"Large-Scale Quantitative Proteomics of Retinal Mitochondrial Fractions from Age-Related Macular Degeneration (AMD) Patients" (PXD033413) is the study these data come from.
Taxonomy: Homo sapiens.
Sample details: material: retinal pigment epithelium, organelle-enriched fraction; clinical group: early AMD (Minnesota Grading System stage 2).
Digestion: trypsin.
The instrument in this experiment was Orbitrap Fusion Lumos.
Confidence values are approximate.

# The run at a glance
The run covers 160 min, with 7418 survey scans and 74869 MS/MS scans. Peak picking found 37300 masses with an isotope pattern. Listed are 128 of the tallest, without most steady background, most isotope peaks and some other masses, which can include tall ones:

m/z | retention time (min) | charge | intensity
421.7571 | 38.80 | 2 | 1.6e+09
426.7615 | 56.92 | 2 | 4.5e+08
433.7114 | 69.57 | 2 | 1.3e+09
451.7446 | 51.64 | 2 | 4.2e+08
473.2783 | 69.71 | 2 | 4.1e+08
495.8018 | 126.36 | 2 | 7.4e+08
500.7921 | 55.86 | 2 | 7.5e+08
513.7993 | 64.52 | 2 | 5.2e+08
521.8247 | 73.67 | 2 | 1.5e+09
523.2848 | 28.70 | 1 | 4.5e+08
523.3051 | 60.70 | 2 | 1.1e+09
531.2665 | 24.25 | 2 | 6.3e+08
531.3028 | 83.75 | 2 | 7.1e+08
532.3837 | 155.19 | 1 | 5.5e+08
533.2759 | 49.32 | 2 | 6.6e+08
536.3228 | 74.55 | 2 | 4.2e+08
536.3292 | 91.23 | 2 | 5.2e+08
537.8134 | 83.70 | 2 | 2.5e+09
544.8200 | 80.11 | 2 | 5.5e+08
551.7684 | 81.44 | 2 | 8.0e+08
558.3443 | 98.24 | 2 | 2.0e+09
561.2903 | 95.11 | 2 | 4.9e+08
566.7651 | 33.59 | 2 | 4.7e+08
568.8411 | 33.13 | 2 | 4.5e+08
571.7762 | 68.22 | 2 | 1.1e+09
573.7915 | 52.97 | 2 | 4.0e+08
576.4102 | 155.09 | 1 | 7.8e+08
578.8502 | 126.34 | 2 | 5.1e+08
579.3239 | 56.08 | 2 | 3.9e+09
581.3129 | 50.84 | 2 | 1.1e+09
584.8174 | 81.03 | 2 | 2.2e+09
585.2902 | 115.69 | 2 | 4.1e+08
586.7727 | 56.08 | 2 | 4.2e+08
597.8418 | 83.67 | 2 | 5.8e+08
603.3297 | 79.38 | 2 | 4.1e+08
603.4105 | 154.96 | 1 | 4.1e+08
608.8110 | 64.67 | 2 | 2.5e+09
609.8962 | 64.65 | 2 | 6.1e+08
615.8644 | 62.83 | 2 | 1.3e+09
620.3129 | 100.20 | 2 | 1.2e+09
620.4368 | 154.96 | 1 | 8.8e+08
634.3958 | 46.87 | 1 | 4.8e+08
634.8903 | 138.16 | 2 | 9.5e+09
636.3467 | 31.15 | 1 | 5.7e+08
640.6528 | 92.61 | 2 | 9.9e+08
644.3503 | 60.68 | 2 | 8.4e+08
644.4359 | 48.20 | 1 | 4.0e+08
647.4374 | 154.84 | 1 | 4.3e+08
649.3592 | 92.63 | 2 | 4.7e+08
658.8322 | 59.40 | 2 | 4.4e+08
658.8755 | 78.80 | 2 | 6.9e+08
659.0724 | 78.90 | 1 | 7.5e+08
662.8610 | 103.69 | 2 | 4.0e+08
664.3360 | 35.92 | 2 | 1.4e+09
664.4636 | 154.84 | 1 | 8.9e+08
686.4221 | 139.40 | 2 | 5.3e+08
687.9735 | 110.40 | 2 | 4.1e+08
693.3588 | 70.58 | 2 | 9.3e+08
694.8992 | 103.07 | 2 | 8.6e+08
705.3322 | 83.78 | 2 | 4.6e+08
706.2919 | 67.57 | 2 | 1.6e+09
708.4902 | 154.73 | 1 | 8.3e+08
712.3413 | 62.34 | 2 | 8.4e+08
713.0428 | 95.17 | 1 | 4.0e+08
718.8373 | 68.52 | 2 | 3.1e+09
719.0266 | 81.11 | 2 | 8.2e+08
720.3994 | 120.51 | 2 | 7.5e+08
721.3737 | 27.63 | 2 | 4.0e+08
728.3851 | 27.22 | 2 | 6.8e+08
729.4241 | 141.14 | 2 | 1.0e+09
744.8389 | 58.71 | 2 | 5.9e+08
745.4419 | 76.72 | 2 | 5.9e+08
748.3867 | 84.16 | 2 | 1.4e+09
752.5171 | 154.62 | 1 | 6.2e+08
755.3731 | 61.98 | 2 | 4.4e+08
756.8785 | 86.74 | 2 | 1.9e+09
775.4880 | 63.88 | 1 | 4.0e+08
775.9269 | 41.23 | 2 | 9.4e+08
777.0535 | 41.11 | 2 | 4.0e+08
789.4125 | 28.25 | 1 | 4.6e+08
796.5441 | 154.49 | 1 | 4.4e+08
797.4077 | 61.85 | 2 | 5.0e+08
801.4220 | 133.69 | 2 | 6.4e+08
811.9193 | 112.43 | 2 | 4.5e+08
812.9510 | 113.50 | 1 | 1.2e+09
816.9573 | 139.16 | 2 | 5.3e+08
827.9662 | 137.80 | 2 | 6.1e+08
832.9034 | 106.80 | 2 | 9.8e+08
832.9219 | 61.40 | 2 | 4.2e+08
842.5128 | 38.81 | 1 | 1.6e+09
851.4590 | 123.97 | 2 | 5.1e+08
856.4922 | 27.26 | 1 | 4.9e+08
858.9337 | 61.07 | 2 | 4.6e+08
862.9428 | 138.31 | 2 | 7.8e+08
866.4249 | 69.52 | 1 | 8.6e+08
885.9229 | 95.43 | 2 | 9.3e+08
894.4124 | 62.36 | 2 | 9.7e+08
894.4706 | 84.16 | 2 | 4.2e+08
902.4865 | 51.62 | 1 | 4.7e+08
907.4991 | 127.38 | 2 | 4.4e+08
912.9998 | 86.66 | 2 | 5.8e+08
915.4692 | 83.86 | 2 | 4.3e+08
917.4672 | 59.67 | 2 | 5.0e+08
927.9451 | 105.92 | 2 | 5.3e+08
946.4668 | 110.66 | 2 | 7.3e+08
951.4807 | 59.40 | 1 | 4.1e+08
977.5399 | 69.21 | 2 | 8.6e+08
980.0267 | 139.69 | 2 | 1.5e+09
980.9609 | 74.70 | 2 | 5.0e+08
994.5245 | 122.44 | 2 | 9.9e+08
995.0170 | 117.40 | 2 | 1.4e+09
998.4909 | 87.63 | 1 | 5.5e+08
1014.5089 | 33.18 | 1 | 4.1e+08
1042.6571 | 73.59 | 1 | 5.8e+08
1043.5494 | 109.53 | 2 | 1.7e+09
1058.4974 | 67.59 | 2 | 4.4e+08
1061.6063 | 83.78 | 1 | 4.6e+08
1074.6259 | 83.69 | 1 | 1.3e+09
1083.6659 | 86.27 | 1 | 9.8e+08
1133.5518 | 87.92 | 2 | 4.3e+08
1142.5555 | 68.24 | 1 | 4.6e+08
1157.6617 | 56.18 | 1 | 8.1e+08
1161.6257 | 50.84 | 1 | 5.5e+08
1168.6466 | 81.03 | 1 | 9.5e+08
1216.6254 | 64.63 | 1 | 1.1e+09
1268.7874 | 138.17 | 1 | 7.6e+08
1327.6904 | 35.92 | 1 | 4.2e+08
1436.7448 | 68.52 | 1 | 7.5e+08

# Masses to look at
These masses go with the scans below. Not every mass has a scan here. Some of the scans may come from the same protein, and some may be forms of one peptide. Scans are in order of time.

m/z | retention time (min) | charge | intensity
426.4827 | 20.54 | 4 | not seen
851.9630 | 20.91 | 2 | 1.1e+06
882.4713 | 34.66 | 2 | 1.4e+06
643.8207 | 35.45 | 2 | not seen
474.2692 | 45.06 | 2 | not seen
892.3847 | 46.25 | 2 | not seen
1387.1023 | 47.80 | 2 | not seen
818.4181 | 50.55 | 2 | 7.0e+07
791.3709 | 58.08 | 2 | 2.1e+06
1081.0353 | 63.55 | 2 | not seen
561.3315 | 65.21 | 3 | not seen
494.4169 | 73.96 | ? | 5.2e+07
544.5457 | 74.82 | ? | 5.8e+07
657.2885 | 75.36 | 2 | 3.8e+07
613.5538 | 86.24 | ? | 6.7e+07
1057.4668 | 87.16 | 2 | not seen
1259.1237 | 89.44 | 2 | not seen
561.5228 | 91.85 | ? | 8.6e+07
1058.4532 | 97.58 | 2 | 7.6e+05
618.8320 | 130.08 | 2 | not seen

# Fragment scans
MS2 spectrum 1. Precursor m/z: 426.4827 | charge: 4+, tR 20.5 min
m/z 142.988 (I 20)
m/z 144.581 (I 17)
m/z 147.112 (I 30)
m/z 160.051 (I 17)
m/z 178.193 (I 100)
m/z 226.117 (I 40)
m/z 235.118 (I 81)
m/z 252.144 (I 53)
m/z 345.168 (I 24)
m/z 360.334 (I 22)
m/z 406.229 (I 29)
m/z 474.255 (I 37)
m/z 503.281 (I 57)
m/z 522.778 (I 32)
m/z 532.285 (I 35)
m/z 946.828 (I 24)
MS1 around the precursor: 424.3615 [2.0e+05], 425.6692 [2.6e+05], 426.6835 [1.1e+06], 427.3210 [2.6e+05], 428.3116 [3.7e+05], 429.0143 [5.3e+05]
Peptide: HPQKPAPHAVHPTGTK
Certainty: 0.90
Close rivals: none close
Source protein: Solute carrier family 66 member 2 (SLC66A2, Q8N2U9)
Fragment annotation:
144.581 → y3-17^2
147.112 → y1
226.117 → internal-PQ
235.118 → b2
252.144 → y5^2
345.168 → b3-18
406.229 → y4
474.255 → y9^2
503.281 → y5
522.778 → y10^2

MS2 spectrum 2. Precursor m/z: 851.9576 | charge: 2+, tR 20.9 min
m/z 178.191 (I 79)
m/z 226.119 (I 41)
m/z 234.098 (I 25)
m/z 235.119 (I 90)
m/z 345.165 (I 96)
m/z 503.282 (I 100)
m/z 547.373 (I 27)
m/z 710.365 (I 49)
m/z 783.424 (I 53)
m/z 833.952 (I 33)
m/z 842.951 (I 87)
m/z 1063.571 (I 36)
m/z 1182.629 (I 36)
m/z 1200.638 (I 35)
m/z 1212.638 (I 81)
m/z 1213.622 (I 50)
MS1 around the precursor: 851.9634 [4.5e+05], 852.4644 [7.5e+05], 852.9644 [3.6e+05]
Peptide: HPQKPAPHAVHPTGTK
Certainty: 0.90
Close rivals: none close
Source protein: Solute carrier family 66 member 2 (SLC66A2, Q8N2U9)
Fragment annotation:
226.119 → internal-PQ
235.119 → b2
345.165 → b3-18
503.282 → y5
783.424 → y15^2
842.951 → precursor-18^2
1063.571 → b10
1182.629 → b11-18
1200.638 → b11
1212.638 → y12

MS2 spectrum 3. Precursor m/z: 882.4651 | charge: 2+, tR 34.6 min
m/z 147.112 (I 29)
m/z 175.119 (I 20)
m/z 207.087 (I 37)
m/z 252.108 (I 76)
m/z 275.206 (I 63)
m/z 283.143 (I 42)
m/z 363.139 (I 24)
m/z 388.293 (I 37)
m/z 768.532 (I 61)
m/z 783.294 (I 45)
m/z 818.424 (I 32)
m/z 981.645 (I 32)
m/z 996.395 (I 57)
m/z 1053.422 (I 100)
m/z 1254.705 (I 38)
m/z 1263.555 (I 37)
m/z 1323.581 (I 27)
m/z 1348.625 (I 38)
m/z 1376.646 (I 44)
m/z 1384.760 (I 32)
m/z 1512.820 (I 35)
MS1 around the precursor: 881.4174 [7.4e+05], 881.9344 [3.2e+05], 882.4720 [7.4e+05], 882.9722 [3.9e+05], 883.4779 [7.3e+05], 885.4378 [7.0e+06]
Peptide: HNEETGDNVGPLIIKK
Certainty: 0.99
Close rivals: none close
Source protein: CDGSH iron-sulfur domain-containing protein 1 (CISD1, Q9NZ45)
Fragment annotation:
147.112 → y1
252.108 → b2
275.206 → y2
363.139 → b3-18
388.293 → y3
768.532 → y7
783.294 → b7
981.645 → y9
996.395 → b9
1053.422 → b10
1263.555 → b12
1376.646 → b13
1512.820 → y14

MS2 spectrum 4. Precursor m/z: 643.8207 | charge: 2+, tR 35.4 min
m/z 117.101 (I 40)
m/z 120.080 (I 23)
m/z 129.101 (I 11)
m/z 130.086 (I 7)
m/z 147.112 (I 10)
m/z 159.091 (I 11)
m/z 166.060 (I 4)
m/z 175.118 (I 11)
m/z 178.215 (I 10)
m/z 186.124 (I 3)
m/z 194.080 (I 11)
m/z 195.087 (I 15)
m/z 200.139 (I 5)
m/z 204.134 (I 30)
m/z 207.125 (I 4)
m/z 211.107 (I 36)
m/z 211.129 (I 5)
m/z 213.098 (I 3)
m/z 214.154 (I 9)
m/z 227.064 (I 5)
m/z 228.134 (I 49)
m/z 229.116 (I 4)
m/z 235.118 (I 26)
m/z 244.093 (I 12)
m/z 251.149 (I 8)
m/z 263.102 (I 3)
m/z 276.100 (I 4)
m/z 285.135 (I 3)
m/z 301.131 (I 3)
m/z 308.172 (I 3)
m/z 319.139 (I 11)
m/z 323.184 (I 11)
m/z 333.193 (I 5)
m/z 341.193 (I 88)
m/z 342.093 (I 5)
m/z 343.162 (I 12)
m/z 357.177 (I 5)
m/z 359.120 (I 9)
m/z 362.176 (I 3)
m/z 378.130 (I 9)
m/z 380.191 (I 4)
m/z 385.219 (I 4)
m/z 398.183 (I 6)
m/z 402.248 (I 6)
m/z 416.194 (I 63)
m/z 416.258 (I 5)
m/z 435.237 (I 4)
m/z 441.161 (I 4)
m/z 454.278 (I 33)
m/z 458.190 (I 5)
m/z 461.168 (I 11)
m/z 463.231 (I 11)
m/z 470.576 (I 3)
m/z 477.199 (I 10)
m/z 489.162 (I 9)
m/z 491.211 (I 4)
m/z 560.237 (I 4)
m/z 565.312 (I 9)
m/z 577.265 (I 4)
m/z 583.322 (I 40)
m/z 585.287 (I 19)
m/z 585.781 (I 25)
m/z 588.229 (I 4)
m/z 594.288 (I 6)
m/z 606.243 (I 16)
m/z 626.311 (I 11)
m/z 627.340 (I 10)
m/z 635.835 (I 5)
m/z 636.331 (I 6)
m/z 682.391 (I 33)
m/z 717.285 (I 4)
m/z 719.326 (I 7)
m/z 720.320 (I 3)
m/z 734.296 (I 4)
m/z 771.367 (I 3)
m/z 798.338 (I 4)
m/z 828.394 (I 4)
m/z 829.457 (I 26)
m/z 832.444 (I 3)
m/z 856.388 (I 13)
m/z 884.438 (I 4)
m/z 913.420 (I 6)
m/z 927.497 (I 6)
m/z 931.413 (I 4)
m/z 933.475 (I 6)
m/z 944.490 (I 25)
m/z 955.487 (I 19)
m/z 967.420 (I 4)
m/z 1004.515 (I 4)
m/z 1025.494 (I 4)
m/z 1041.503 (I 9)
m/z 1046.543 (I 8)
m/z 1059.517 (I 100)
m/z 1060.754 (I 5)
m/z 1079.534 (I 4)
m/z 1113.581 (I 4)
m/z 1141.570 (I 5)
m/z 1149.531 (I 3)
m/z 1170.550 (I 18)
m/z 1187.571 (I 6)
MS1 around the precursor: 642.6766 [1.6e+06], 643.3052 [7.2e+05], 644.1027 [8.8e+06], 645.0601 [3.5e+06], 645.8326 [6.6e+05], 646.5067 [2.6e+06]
Peptide: VQDDFVEIHGK
Certainty: 0.99
Close rivals: none close
Source protein: Alpha-crystallin A chain (CRYAA, P02489)
Fragment annotation:
120.080 → immonium F
129.101 → y1-18
130.086 → y1-17
147.112 → y1
186.124 → y2-18
195.087 → internal-HG
200.139 → a2
204.134 → y2
211.107 → b2-17
228.134 → b2
244.093 → internal-QD
251.149 → internal-IH
263.102 → internal-DF
308.172 → internal-IHG
323.184 → y3-18
341.193 → y3
343.162 → b3
359.120 → internal-QDD
378.130 → internal-DDF
380.191 → internal-EIH
441.161 → b4-17
454.278 → y4
458.190 → b4
477.199 → internal-DDFV
491.211 → internal-DFVE
565.312 → y5-18
583.322 → y5
585.287 → y10-18^2
585.781 → y10-17^2
588.229 → b5-17
594.288 → y10^2
682.391 → y6
829.457 → y7
944.490 → y8
1041.503 → y9-18
1059.517 → y9
1170.550 → y10-17
1187.571 → y10

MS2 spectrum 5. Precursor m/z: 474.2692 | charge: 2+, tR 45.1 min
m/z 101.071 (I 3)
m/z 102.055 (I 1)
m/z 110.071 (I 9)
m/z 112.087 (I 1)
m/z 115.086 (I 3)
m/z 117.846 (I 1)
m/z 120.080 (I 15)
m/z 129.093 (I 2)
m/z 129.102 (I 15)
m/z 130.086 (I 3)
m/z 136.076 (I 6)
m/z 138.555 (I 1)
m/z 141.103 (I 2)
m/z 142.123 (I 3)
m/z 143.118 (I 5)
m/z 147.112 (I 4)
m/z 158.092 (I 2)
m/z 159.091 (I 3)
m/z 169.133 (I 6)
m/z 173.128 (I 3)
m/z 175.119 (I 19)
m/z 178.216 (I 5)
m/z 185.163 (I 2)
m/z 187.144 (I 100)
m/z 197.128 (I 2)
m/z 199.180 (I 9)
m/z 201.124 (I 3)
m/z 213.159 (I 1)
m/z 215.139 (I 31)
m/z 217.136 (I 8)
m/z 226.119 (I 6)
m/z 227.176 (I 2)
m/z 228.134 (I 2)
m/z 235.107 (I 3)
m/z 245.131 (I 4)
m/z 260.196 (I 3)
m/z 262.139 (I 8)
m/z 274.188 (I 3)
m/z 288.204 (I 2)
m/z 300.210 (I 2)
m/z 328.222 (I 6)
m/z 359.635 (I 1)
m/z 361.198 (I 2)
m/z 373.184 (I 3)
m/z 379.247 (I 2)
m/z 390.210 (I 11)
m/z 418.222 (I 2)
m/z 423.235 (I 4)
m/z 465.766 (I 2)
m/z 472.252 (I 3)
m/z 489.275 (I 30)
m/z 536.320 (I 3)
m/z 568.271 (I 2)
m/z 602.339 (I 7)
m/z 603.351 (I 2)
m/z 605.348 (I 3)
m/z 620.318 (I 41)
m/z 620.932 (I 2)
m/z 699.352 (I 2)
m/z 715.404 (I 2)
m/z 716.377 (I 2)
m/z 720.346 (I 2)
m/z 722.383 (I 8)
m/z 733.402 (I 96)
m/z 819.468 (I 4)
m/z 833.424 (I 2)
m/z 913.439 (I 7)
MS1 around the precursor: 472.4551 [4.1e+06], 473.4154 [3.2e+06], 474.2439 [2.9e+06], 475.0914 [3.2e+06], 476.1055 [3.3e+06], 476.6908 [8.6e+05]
Peptide: TILMVTNR
Certainty: 0.99
Close rivals: none close
Source protein: Intermembrane lipid transfer protein VPS13C (VPS13C, Q709C8)
Fragment annotation:
112.087 → immonium R-17
158.092 → y1-17
173.128 → internal-VT-28
175.119 → y1
187.144 → a2
197.128 → b2-18
199.180 → internal-IL-28
201.124 → internal-VT
215.139 → b2
217.136 → internal-LM-28
227.176 → internal-IL
245.131 → internal-LM
328.222 → b3
373.184 → y3-17
390.210 → y3
472.252 → y4-17
489.275 → y4
620.318 → y5
716.377 → y6-17
733.402 → y6

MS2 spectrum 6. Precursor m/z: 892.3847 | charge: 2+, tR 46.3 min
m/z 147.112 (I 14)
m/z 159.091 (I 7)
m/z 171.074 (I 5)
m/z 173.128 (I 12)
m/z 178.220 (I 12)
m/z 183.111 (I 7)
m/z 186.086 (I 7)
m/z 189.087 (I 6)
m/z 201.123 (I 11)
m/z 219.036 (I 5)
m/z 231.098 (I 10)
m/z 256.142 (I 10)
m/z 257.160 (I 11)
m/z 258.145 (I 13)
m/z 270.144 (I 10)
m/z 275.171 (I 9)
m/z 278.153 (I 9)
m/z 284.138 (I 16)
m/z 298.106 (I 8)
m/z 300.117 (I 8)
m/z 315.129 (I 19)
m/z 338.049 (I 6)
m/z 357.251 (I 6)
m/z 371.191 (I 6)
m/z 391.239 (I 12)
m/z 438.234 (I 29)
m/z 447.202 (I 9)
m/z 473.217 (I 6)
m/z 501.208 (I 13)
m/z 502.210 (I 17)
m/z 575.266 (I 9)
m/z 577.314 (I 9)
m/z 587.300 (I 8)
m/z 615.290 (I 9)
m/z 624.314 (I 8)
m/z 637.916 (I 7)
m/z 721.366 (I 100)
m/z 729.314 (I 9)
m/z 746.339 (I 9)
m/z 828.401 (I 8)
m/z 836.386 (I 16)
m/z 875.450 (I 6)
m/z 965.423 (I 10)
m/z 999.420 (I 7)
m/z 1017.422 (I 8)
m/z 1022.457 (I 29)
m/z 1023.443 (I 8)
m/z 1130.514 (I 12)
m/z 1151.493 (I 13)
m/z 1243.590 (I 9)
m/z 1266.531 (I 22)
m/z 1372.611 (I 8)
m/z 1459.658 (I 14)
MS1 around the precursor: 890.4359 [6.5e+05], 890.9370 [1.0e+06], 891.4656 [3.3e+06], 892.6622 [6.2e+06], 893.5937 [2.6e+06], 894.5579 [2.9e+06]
Peptide: LSSTEDEGEDPWYQK
Certainty: 0.99
Close rivals: none close
Source protein: Retinoschisin (RS1, O15537)
Fragment annotation:
147.112 → y1
159.091 → immonium W
171.074 → internal-ST-18
173.128 → a2
183.111 → b2-18
189.087 → internal-ST
201.123 → b2
231.098 → internal-TE
256.142 → internal-PW-28
257.160 → y2-18
258.145 → y2-17
270.144 → b3-18
275.171 → y2
284.138 → internal-PW
371.191 → b4-18
438.234 → y3
447.202 → internal-PWY
624.314 → y4
721.366 → y5
836.386 → y6
1022.457 → y8
1151.493 → y9
1266.531 → y10

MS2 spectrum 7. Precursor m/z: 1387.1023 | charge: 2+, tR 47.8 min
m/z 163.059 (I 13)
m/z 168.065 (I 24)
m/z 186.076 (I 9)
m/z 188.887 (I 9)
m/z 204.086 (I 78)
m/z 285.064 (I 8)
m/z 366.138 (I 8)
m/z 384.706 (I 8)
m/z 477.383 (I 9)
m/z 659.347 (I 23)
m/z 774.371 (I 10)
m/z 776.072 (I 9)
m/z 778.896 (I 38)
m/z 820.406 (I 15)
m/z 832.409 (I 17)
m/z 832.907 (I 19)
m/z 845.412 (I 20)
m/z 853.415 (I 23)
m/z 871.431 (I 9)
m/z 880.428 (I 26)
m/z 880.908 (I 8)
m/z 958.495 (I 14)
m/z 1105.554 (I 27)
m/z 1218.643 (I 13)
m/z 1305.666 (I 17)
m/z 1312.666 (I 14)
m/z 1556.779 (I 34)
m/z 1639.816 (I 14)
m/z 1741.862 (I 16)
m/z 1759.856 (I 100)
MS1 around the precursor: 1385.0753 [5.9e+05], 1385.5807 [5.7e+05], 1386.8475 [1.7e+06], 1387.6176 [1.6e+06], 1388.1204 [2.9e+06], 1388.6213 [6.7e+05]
Peptide: N(HexNAc2Hex5)HSIFLADINQER
Certainty: 0.90
Close rivals: none close
Source protein: Palmitoyl-protein thioesterase 1 (PPT1, P50897)
Fragment annotation:
168.065 → HexNAc-2H2O oxonium
186.076 → HexNAc-H2O oxonium
204.086 → HexNAc oxonium
366.138 → HexHexNAc oxonium
659.347 → y5
774.371 → y6
778.896 → Y0^2
845.412 → y7
880.428 → b8-18
958.495 → y8
1105.554 → y9
1218.643 → y10
1305.666 → y11
1556.779 → Y0
1759.856 → Y1

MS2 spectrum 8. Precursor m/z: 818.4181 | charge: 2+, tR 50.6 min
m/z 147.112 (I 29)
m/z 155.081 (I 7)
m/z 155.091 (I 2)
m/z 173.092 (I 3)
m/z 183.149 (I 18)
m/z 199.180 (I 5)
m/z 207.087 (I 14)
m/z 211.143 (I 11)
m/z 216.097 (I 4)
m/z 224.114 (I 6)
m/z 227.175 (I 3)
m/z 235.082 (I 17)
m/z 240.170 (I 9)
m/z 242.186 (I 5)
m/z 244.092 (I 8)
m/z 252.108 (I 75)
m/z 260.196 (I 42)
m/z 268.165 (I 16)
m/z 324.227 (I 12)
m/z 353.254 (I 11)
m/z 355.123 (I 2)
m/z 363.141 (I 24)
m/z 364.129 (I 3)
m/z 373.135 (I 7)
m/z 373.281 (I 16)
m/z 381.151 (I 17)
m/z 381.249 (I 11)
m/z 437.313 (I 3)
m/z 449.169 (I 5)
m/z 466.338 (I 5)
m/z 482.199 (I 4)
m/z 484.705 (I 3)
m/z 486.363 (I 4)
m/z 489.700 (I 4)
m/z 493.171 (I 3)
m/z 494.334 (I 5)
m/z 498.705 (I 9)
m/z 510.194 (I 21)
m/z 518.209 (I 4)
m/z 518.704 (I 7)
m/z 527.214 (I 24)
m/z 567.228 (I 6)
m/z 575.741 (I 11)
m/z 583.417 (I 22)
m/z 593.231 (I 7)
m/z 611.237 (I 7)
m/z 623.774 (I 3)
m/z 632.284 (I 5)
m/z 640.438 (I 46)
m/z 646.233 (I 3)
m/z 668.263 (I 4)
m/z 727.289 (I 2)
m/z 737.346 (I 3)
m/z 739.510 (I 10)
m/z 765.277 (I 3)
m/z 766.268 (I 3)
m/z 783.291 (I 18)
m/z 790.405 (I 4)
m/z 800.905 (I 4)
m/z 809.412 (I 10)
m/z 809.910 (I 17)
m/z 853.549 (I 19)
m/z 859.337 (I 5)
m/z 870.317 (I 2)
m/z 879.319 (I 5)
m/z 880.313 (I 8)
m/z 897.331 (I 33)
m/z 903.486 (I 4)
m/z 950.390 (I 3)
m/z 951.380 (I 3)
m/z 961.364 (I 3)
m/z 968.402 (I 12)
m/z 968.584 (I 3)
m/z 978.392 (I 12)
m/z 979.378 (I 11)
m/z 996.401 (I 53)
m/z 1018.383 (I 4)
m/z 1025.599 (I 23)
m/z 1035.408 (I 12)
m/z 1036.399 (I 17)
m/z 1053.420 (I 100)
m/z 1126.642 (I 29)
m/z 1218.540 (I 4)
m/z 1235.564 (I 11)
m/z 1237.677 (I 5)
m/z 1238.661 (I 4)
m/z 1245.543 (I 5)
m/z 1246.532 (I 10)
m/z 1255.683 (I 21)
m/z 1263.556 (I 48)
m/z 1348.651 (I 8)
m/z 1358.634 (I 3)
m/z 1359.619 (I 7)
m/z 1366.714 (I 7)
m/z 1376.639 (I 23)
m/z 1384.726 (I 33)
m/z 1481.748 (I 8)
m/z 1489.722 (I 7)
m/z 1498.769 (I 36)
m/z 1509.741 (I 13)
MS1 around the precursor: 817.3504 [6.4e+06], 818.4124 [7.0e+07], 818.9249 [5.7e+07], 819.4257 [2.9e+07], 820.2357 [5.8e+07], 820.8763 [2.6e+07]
Against scan 3, this peptide measures about 128.09 Da lighter. Recurring here: that scan's b2, b7, b9, b10, b12, b13 and y1. Moved by the same mass: that scan's y3 to 260.196 (y2 here), y7 to 640.438 (y6 here), y9 to 853.549 (y8 here), y14 to 1384.726 (y13 here).
Peptide: HNEETGDNVGPLIIK
Certainty: 0.99
Close rivals: none close
Source protein: CDGSH iron-sulfur domain-containing protein 1 (CISD1, Q9NZ45)
Fragment annotation:
147.112 → y1
155.081 → internal-GP
183.149 → internal-PL-28
199.180 → internal-LI-28
211.143 → internal-PL
216.097 → internal-NE-28
224.114 → a2
227.175 → internal-LI
235.082 → b2-17
242.186 → y2-18
244.092 → internal-NE
252.108 → b2
260.196 → y2
268.165 → internal-GPL
324.227 → internal-PLI
355.123 → internal-NEE-18
363.141 → b3-18
364.129 → b3-17
373.135 → internal-NEE
373.281 → y3
381.151 → b3
381.249 → internal-GPLI
437.313 → internal-PLII
449.169 → b8^2
482.199 → a4
486.363 → y4
489.700 → b9-18^2
493.171 → b4-17
498.705 → b9^2
510.194 → b4
518.209 → b10-18^2
518.704 → b10-17^2
527.214 → b10^2
567.228 → b11-17^2
575.741 → b11^2
583.417 → y5
593.231 → b5-18
611.237 → b5
623.774 → b12-17^2
632.284 → b12^2
640.438 → y6
668.263 → b6
739.510 → y7
765.277 → b7-18
766.268 → b7-17
783.291 → b7
809.412 → precursor-18^2
809.910 → precursor-17^2
853.549 → y8
879.319 → b8-18
880.313 → b8-17
897.331 → b8
968.402 → a9
968.584 → y9
978.392 → b9-18
979.378 → b9-17
996.401 → b9
1025.599 → y10
1035.408 → b10-18
1036.399 → b10-17
1053.420 → b10
1126.642 → y11
1235.564 → a12
1237.677 → y12-18
1238.661 → y12-17
1245.543 → b12-18
1246.532 → b12-17
1255.683 → y12
1263.556 → b12
1348.651 → a13
1358.634 → b13-18
1359.619 → b13-17
1366.714 → y13-18
1376.639 → b13
1384.726 → y13
1481.748 → y14-17
1489.722 → b14
1498.769 → y14

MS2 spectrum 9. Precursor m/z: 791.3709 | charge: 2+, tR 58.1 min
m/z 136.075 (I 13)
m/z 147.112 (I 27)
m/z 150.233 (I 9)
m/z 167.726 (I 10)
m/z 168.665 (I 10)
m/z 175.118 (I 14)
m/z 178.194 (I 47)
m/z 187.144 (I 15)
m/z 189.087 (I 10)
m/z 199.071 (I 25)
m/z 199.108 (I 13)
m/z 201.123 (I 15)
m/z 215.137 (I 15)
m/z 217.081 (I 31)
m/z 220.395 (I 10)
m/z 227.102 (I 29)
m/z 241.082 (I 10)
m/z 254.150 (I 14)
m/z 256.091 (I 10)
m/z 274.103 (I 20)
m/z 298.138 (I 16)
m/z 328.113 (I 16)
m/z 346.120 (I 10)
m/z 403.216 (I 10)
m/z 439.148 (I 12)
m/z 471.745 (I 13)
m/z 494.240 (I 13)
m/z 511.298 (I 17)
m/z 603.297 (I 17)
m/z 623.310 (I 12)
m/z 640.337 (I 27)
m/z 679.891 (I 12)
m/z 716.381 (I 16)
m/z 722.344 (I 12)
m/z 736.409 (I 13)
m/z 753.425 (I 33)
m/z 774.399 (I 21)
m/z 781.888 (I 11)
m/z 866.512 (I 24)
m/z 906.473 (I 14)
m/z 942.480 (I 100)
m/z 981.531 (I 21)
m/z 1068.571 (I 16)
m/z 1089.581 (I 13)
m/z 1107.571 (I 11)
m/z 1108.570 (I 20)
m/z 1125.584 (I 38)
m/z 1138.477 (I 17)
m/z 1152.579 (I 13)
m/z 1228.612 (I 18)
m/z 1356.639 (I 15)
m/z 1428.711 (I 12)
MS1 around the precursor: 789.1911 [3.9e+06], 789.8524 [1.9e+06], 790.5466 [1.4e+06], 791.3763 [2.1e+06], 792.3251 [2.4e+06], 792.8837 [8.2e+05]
Peptide: (pyro)-QESEGSDLLENHIK
Certainty: 0.99
Close rivals: none close
Source protein: Intermembrane lipid transfer protein VPS13C (VPS13C, Q709C8)
Fragment annotation:
147.112 → y1
241.082 → b2
256.091 → internal-SEG-18
274.103 → internal-SEG
328.113 → b3
439.148 → b4-18
511.298 → y4
623.310 → y5-17
640.337 → y5
736.409 → y6-17
753.425 → y6
866.512 → y7
981.531 → y8
1068.571 → y9
1107.571 → y10-18
1108.570 → y10-17
1125.584 → y10

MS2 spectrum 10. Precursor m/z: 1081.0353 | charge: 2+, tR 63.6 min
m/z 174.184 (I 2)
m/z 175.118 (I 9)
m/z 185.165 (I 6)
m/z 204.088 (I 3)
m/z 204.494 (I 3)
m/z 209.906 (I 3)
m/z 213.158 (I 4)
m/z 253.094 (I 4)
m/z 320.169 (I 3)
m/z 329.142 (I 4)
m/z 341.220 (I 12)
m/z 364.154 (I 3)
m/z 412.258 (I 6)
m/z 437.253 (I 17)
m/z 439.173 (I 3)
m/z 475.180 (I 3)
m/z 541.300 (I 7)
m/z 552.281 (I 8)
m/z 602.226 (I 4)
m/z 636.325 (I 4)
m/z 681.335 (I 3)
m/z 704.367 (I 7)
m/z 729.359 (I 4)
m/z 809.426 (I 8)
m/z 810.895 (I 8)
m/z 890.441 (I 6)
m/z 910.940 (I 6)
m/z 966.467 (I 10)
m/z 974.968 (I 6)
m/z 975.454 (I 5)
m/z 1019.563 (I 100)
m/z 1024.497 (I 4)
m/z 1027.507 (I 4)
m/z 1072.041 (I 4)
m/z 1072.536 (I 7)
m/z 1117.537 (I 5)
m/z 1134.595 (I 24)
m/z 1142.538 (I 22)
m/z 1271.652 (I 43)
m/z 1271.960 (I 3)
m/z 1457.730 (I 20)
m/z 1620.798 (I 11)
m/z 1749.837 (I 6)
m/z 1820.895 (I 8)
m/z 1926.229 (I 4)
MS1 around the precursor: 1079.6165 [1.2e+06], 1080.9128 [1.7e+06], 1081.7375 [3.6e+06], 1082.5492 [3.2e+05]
Peptide: LVQAEYWHDPIKEDVYR
Certainty: 0.99
Close rivals: none close
Source protein: Palmitoyl-protein thioesterase 1 (PPT1, P50897)
Fragment annotation:
175.118 → y1
185.165 → a2
213.158 → b2
253.094 → internal-HD
341.220 → b3
364.154 → internal-AEY
412.258 → b4
437.253 → y3
439.173 → internal-WHD
541.300 → b5
552.281 → y4
636.325 → y10^2
681.335 → y5
704.367 → b6
729.359 → y11^2
809.426 → y6
810.895 → y12^2
890.441 → b7
910.940 → y14^2
966.467 → y15-17^2
974.968 → y15^2
1019.563 → y8
1024.497 → y16^2
1027.507 → b8
1072.041 → precursor-18^2
1072.536 → precursor-17^2
1117.537 → y9-17
1134.595 → y9
1142.538 → b9
1271.652 → y10
1457.730 → y11
1620.798 → y12
1749.837 → y13
1820.895 → y14

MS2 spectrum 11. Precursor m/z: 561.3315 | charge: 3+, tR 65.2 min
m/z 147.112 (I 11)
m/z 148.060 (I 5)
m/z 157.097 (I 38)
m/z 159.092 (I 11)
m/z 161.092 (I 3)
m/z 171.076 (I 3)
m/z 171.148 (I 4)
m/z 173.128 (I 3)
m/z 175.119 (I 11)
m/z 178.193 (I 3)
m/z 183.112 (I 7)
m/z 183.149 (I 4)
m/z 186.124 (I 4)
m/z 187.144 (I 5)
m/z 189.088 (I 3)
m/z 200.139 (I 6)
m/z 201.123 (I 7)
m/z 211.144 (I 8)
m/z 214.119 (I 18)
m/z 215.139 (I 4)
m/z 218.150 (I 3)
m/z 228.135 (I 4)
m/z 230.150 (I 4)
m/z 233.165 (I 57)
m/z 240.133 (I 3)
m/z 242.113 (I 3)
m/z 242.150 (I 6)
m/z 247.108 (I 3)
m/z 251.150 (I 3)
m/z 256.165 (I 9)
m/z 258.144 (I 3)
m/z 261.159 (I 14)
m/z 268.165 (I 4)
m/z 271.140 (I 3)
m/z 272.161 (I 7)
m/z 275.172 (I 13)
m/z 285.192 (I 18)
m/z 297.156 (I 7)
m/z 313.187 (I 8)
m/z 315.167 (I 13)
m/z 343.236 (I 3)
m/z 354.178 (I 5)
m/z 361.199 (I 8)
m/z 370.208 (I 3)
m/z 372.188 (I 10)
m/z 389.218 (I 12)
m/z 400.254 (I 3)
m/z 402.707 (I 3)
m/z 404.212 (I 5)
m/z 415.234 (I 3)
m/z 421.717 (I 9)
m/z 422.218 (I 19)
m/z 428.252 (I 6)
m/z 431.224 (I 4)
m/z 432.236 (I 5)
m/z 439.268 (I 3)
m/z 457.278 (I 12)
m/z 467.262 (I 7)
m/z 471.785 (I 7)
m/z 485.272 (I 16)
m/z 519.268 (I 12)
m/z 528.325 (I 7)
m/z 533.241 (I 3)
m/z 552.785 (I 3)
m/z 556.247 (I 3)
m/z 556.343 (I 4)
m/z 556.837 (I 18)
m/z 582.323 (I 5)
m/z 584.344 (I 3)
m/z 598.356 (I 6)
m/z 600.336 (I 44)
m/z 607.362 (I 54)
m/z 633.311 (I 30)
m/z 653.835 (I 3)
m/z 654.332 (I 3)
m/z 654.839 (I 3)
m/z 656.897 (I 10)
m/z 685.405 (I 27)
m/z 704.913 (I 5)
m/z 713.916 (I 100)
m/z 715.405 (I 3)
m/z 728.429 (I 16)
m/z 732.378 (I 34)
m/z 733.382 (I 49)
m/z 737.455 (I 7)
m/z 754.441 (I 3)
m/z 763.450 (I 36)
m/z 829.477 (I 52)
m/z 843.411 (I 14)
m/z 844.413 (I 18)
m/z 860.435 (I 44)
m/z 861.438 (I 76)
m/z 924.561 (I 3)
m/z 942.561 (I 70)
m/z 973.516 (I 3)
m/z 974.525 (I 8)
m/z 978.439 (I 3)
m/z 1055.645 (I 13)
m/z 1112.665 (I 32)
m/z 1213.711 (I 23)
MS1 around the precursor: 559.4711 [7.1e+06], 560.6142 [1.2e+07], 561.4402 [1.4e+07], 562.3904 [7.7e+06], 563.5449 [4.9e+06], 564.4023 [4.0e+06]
Peptide: GVVGGVTGIITKPVEGAK
Certainty: 0.99
Close rivals: none close
Source protein: Intermembrane lipid transfer protein VPS13C (VPS13C, Q709C8)
Fragment annotation:
147.112 → y1
157.097 → b2
187.144 → internal-IT-28
200.139 → y2-18
201.123 → y2-17
214.119 → internal-VGG
215.139 → internal-IT
218.150 → y2
230.150 → internal-TK
256.165 → b3
258.144 → y3-17
272.161 → internal-TGI
275.172 → y3
285.192 → a4
313.187 → b4
315.167 → internal-GGVT
343.236 → internal-ITK
370.208 → b5
404.212 → y4
471.785 → y9^2
485.272 → y5-18
528.325 → y10^2
556.837 → y11^2
582.323 → y6-18
598.356 → y12-18^2
600.336 → y6
607.362 → y12^2
656.897 → y13^2
685.405 → y14^2
704.913 → y15-18^2
713.916 → y15^2
728.429 → y7
754.441 → y16-18^2
763.450 → y16^2
829.477 → y8
942.561 → y9
1055.645 → y10
1112.665 → y11
1213.711 → y12
Likely co-fragmented peptide: FLQVNSAWR (2+), giving y1 175.119, b2 261.159, y2 361.199, b3 389.218, y3 432.236, y4 519.268, y5 633.311, y6 732.378, y7 860.435, y8 973.516

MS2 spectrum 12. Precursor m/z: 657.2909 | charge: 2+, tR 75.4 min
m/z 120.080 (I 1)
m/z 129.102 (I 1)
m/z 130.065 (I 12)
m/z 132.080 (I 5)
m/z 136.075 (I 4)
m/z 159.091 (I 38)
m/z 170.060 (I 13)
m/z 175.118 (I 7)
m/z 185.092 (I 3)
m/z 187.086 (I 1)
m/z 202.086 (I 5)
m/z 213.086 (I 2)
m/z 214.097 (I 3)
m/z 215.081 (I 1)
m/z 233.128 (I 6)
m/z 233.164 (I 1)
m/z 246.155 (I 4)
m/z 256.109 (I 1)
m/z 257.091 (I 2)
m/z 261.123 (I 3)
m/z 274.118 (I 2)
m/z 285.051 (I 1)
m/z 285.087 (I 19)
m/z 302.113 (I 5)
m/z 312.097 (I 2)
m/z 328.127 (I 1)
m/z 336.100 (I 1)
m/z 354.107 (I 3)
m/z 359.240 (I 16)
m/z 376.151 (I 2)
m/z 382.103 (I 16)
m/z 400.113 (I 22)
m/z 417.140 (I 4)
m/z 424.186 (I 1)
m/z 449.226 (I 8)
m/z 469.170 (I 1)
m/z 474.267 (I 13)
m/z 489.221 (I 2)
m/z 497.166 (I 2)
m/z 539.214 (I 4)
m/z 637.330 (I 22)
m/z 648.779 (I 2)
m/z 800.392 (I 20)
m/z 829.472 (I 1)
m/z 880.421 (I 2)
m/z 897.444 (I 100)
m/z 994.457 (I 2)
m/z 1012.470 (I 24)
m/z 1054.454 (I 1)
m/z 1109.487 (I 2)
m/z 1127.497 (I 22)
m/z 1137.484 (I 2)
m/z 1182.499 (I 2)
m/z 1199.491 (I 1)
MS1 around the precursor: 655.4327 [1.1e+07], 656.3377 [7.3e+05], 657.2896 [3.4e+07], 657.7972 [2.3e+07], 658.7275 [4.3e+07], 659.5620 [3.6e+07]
Peptide: WDDPYYDIAR
Certainty: 0.99
Close rivals: none close
Source protein: Rho GTPase-activating protein 1 (ARHGAP1, Q07960)
Fragment annotation:
136.075 → immonium Y
159.091 → immonium W
175.118 → y1
185.092 → internal-DP-28
213.086 → internal-DP
233.128 → internal-PY-28
246.155 → y2
261.123 → internal-PY
274.118 → a2
302.113 → b2
359.240 → y3
376.151 → internal-DPY
417.140 → b3
424.186 → internal-PYY
449.226 → y7^2
474.267 → y4
539.214 → internal-DPYY
637.330 → y5
648.779 → precursor-17^2
800.392 → y6
880.421 → y7-17
897.444 → y7
994.457 → y8-18
1012.470 → y8
1109.487 → y9-18
1127.497 → y9

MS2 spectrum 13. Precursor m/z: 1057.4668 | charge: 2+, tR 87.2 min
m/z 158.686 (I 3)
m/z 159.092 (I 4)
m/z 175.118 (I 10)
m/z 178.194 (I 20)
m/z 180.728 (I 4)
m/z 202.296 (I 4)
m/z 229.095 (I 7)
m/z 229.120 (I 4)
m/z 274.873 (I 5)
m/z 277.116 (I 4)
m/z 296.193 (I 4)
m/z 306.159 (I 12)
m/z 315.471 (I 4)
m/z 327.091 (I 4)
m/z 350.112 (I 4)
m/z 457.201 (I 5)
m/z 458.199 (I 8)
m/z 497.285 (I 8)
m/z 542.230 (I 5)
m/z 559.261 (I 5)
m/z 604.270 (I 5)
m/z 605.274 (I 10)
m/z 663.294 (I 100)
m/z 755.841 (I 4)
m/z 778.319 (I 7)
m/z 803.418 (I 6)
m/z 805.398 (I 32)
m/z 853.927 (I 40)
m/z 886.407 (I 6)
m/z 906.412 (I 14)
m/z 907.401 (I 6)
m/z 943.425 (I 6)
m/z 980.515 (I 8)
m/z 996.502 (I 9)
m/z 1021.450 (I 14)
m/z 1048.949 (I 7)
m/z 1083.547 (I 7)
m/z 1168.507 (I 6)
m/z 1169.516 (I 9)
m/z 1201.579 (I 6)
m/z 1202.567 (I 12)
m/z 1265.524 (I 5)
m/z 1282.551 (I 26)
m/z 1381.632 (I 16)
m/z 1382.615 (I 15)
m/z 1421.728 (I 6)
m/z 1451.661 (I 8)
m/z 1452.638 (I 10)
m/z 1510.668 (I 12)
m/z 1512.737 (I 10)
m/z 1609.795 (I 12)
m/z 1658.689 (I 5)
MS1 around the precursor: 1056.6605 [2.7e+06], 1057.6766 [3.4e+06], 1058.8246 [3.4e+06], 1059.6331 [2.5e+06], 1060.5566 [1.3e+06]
Peptide: LDNNFEVNFDKDPMEMR
Certainty: 0.99
Close rivals: none close
Source protein: Intermembrane lipid transfer protein VPS13C (VPS13C, Q709C8)
Fragment annotation:
175.118 → y1
229.095 → internal-NN
229.120 → b2
277.116 → internal-FE
306.159 → y2
457.201 → b4
604.270 → b5
663.294 → y5
755.841 → y12^2
778.319 → y6
886.407 → y14^2
906.412 → y7
943.425 → y15^2
1021.450 → y8
1048.949 → precursor-17^2
1168.507 → y9
1169.516 → y9 M+1
1265.524 → y10-17
1282.551 → y10
1381.632 → y11
1451.661 → b12
1510.668 → y12

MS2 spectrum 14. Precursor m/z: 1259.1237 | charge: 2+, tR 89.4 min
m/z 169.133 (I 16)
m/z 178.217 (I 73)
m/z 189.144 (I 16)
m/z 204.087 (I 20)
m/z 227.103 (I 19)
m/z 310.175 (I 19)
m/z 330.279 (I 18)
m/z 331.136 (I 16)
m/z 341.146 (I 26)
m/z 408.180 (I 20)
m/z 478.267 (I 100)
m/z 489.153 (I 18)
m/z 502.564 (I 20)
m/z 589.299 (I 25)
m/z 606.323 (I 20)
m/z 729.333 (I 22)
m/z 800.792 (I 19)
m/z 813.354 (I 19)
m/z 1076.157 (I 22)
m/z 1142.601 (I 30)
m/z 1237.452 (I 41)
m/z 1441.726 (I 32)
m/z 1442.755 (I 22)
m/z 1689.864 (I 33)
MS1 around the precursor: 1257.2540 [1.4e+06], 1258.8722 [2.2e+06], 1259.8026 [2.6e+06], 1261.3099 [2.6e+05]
Peptide: AVSPENMVTFSENHGVVIQPAYK
Certainty: 0.90
Close rivals: none close
Source protein: OX-2 membrane glycoprotein (CD200, P41217)
Fragment annotation:
310.175 → y2
341.146 → internal-PEN
478.267 → y4
589.299 → y5-17
606.323 → y5
729.333 → b7
1441.726 → y13
1689.864 → y15

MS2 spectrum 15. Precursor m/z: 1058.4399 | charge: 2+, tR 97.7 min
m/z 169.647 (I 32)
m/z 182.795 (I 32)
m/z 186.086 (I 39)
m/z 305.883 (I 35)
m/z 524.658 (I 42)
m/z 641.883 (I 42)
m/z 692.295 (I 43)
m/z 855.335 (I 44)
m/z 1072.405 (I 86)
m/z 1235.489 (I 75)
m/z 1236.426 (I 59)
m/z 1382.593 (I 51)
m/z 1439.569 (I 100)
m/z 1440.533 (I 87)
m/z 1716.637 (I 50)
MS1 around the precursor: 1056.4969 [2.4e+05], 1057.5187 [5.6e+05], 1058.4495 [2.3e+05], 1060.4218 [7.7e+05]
Peptide: NALTNYGFYGC(cam)YC(cam)GWGGR
Certainty: 0.90
Close rivals: none close
Source protein: Phospholipase A2 group V (PLA2G5, P39877)
Fragment annotation:
186.086 → b2
692.295 → y6
1072.405 → y9
1235.489 → y10
1439.569 → y12
1716.637 → y14

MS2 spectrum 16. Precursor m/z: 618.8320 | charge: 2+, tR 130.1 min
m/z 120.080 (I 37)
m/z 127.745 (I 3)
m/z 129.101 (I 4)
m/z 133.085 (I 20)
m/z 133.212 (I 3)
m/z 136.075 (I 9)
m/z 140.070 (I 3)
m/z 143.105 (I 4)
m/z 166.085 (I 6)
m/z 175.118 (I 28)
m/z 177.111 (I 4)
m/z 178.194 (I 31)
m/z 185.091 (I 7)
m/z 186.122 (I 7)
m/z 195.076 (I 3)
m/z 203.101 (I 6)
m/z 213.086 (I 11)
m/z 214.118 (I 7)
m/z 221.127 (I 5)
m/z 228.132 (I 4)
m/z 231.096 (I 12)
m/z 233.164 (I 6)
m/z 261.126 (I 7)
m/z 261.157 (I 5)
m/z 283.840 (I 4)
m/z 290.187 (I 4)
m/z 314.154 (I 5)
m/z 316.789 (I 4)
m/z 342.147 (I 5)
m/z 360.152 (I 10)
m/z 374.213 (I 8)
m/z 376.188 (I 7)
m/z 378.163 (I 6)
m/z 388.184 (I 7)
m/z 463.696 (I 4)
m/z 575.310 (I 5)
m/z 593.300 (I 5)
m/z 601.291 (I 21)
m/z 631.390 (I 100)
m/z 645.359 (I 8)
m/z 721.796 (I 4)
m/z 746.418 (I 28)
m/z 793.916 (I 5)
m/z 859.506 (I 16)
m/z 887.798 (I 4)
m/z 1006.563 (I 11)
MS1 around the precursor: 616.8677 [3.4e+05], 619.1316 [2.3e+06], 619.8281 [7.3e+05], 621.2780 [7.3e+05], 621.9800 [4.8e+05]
Peptide: ETFLDPFVLR
Certainty: 0.99
Close rivals: none close
Source protein: Receptor-type tyrosine-protein phosphatase gamma (PTPRG, P23470)
Fragment annotation:
120.080 → immonium F
175.118 → y1
203.101 → a2
213.086 → b2-18
231.096 → b2
233.164 → internal-FL-28
261.157 → internal-FL
360.152 → b3-18
378.163 → b3
631.390 → y5
746.418 → y6
859.506 → y7
1006.563 → y8

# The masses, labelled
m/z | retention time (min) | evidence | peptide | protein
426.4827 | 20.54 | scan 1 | HPQKPAPHAVHPTGTK | SLC66A2
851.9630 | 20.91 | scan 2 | HPQKPAPHAVHPTGTK | SLC66A2
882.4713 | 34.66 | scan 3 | HNEETGDNVGPLIIKK | CISD1
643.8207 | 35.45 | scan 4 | VQDDFVEIHGK | CRYAA
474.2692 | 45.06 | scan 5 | TILMVTNR | VPS13C
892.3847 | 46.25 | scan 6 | LSSTEDEGEDPWYQK | RS1
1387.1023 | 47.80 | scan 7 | N(HexNAc2Hex5)HSIFLADINQER | PPT1
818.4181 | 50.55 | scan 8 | HNEETGDNVGPLIIK | CISD1
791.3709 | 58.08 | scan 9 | (pyro)-QESEGSDLLENHIK | VPS13C
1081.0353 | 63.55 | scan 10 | LVQAEYWHDPIKEDVYR | PPT1
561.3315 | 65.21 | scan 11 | GVVGGVTGIITKPVEGAK | VPS13C
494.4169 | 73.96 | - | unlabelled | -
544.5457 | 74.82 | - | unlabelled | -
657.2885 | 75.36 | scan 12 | WDDPYYDIAR | ARHGAP1
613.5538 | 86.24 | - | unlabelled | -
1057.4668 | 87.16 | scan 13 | LDNNFEVNFDKDPMEMR | VPS13C
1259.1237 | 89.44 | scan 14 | AVSPENMVTFSENHGVVIQPAYK | CD200
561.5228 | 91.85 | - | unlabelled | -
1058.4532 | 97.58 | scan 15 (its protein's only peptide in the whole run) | NALTNYGFYGC(cam)YC(cam)GWGGR | PLA2G5 (rests on one peptide)
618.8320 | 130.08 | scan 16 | ETFLDPFVLR | PTPRG

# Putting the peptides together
- Scans 3 and 8: 2 peptides of CDGSH iron-sulfur domain-containing protein 1 (CISD1, Q9NZ45). These scans cover residues 90-105 of its 108 residues.
- Scans 5, 9, 11 and 13: 4 peptides of Intermembrane lipid transfer protein VPS13C (VPS13C, Q709C8). These scans cover residues 3156-3172, 3527-3544, 3612-3625 and 3644-3651 of its 3753 residues.
- Scans 7 and 10: 2 peptides of Palmitoyl-protein thioesterase 1 (PPT1, P50897). These scans cover residues 180-209 of its 306 residues.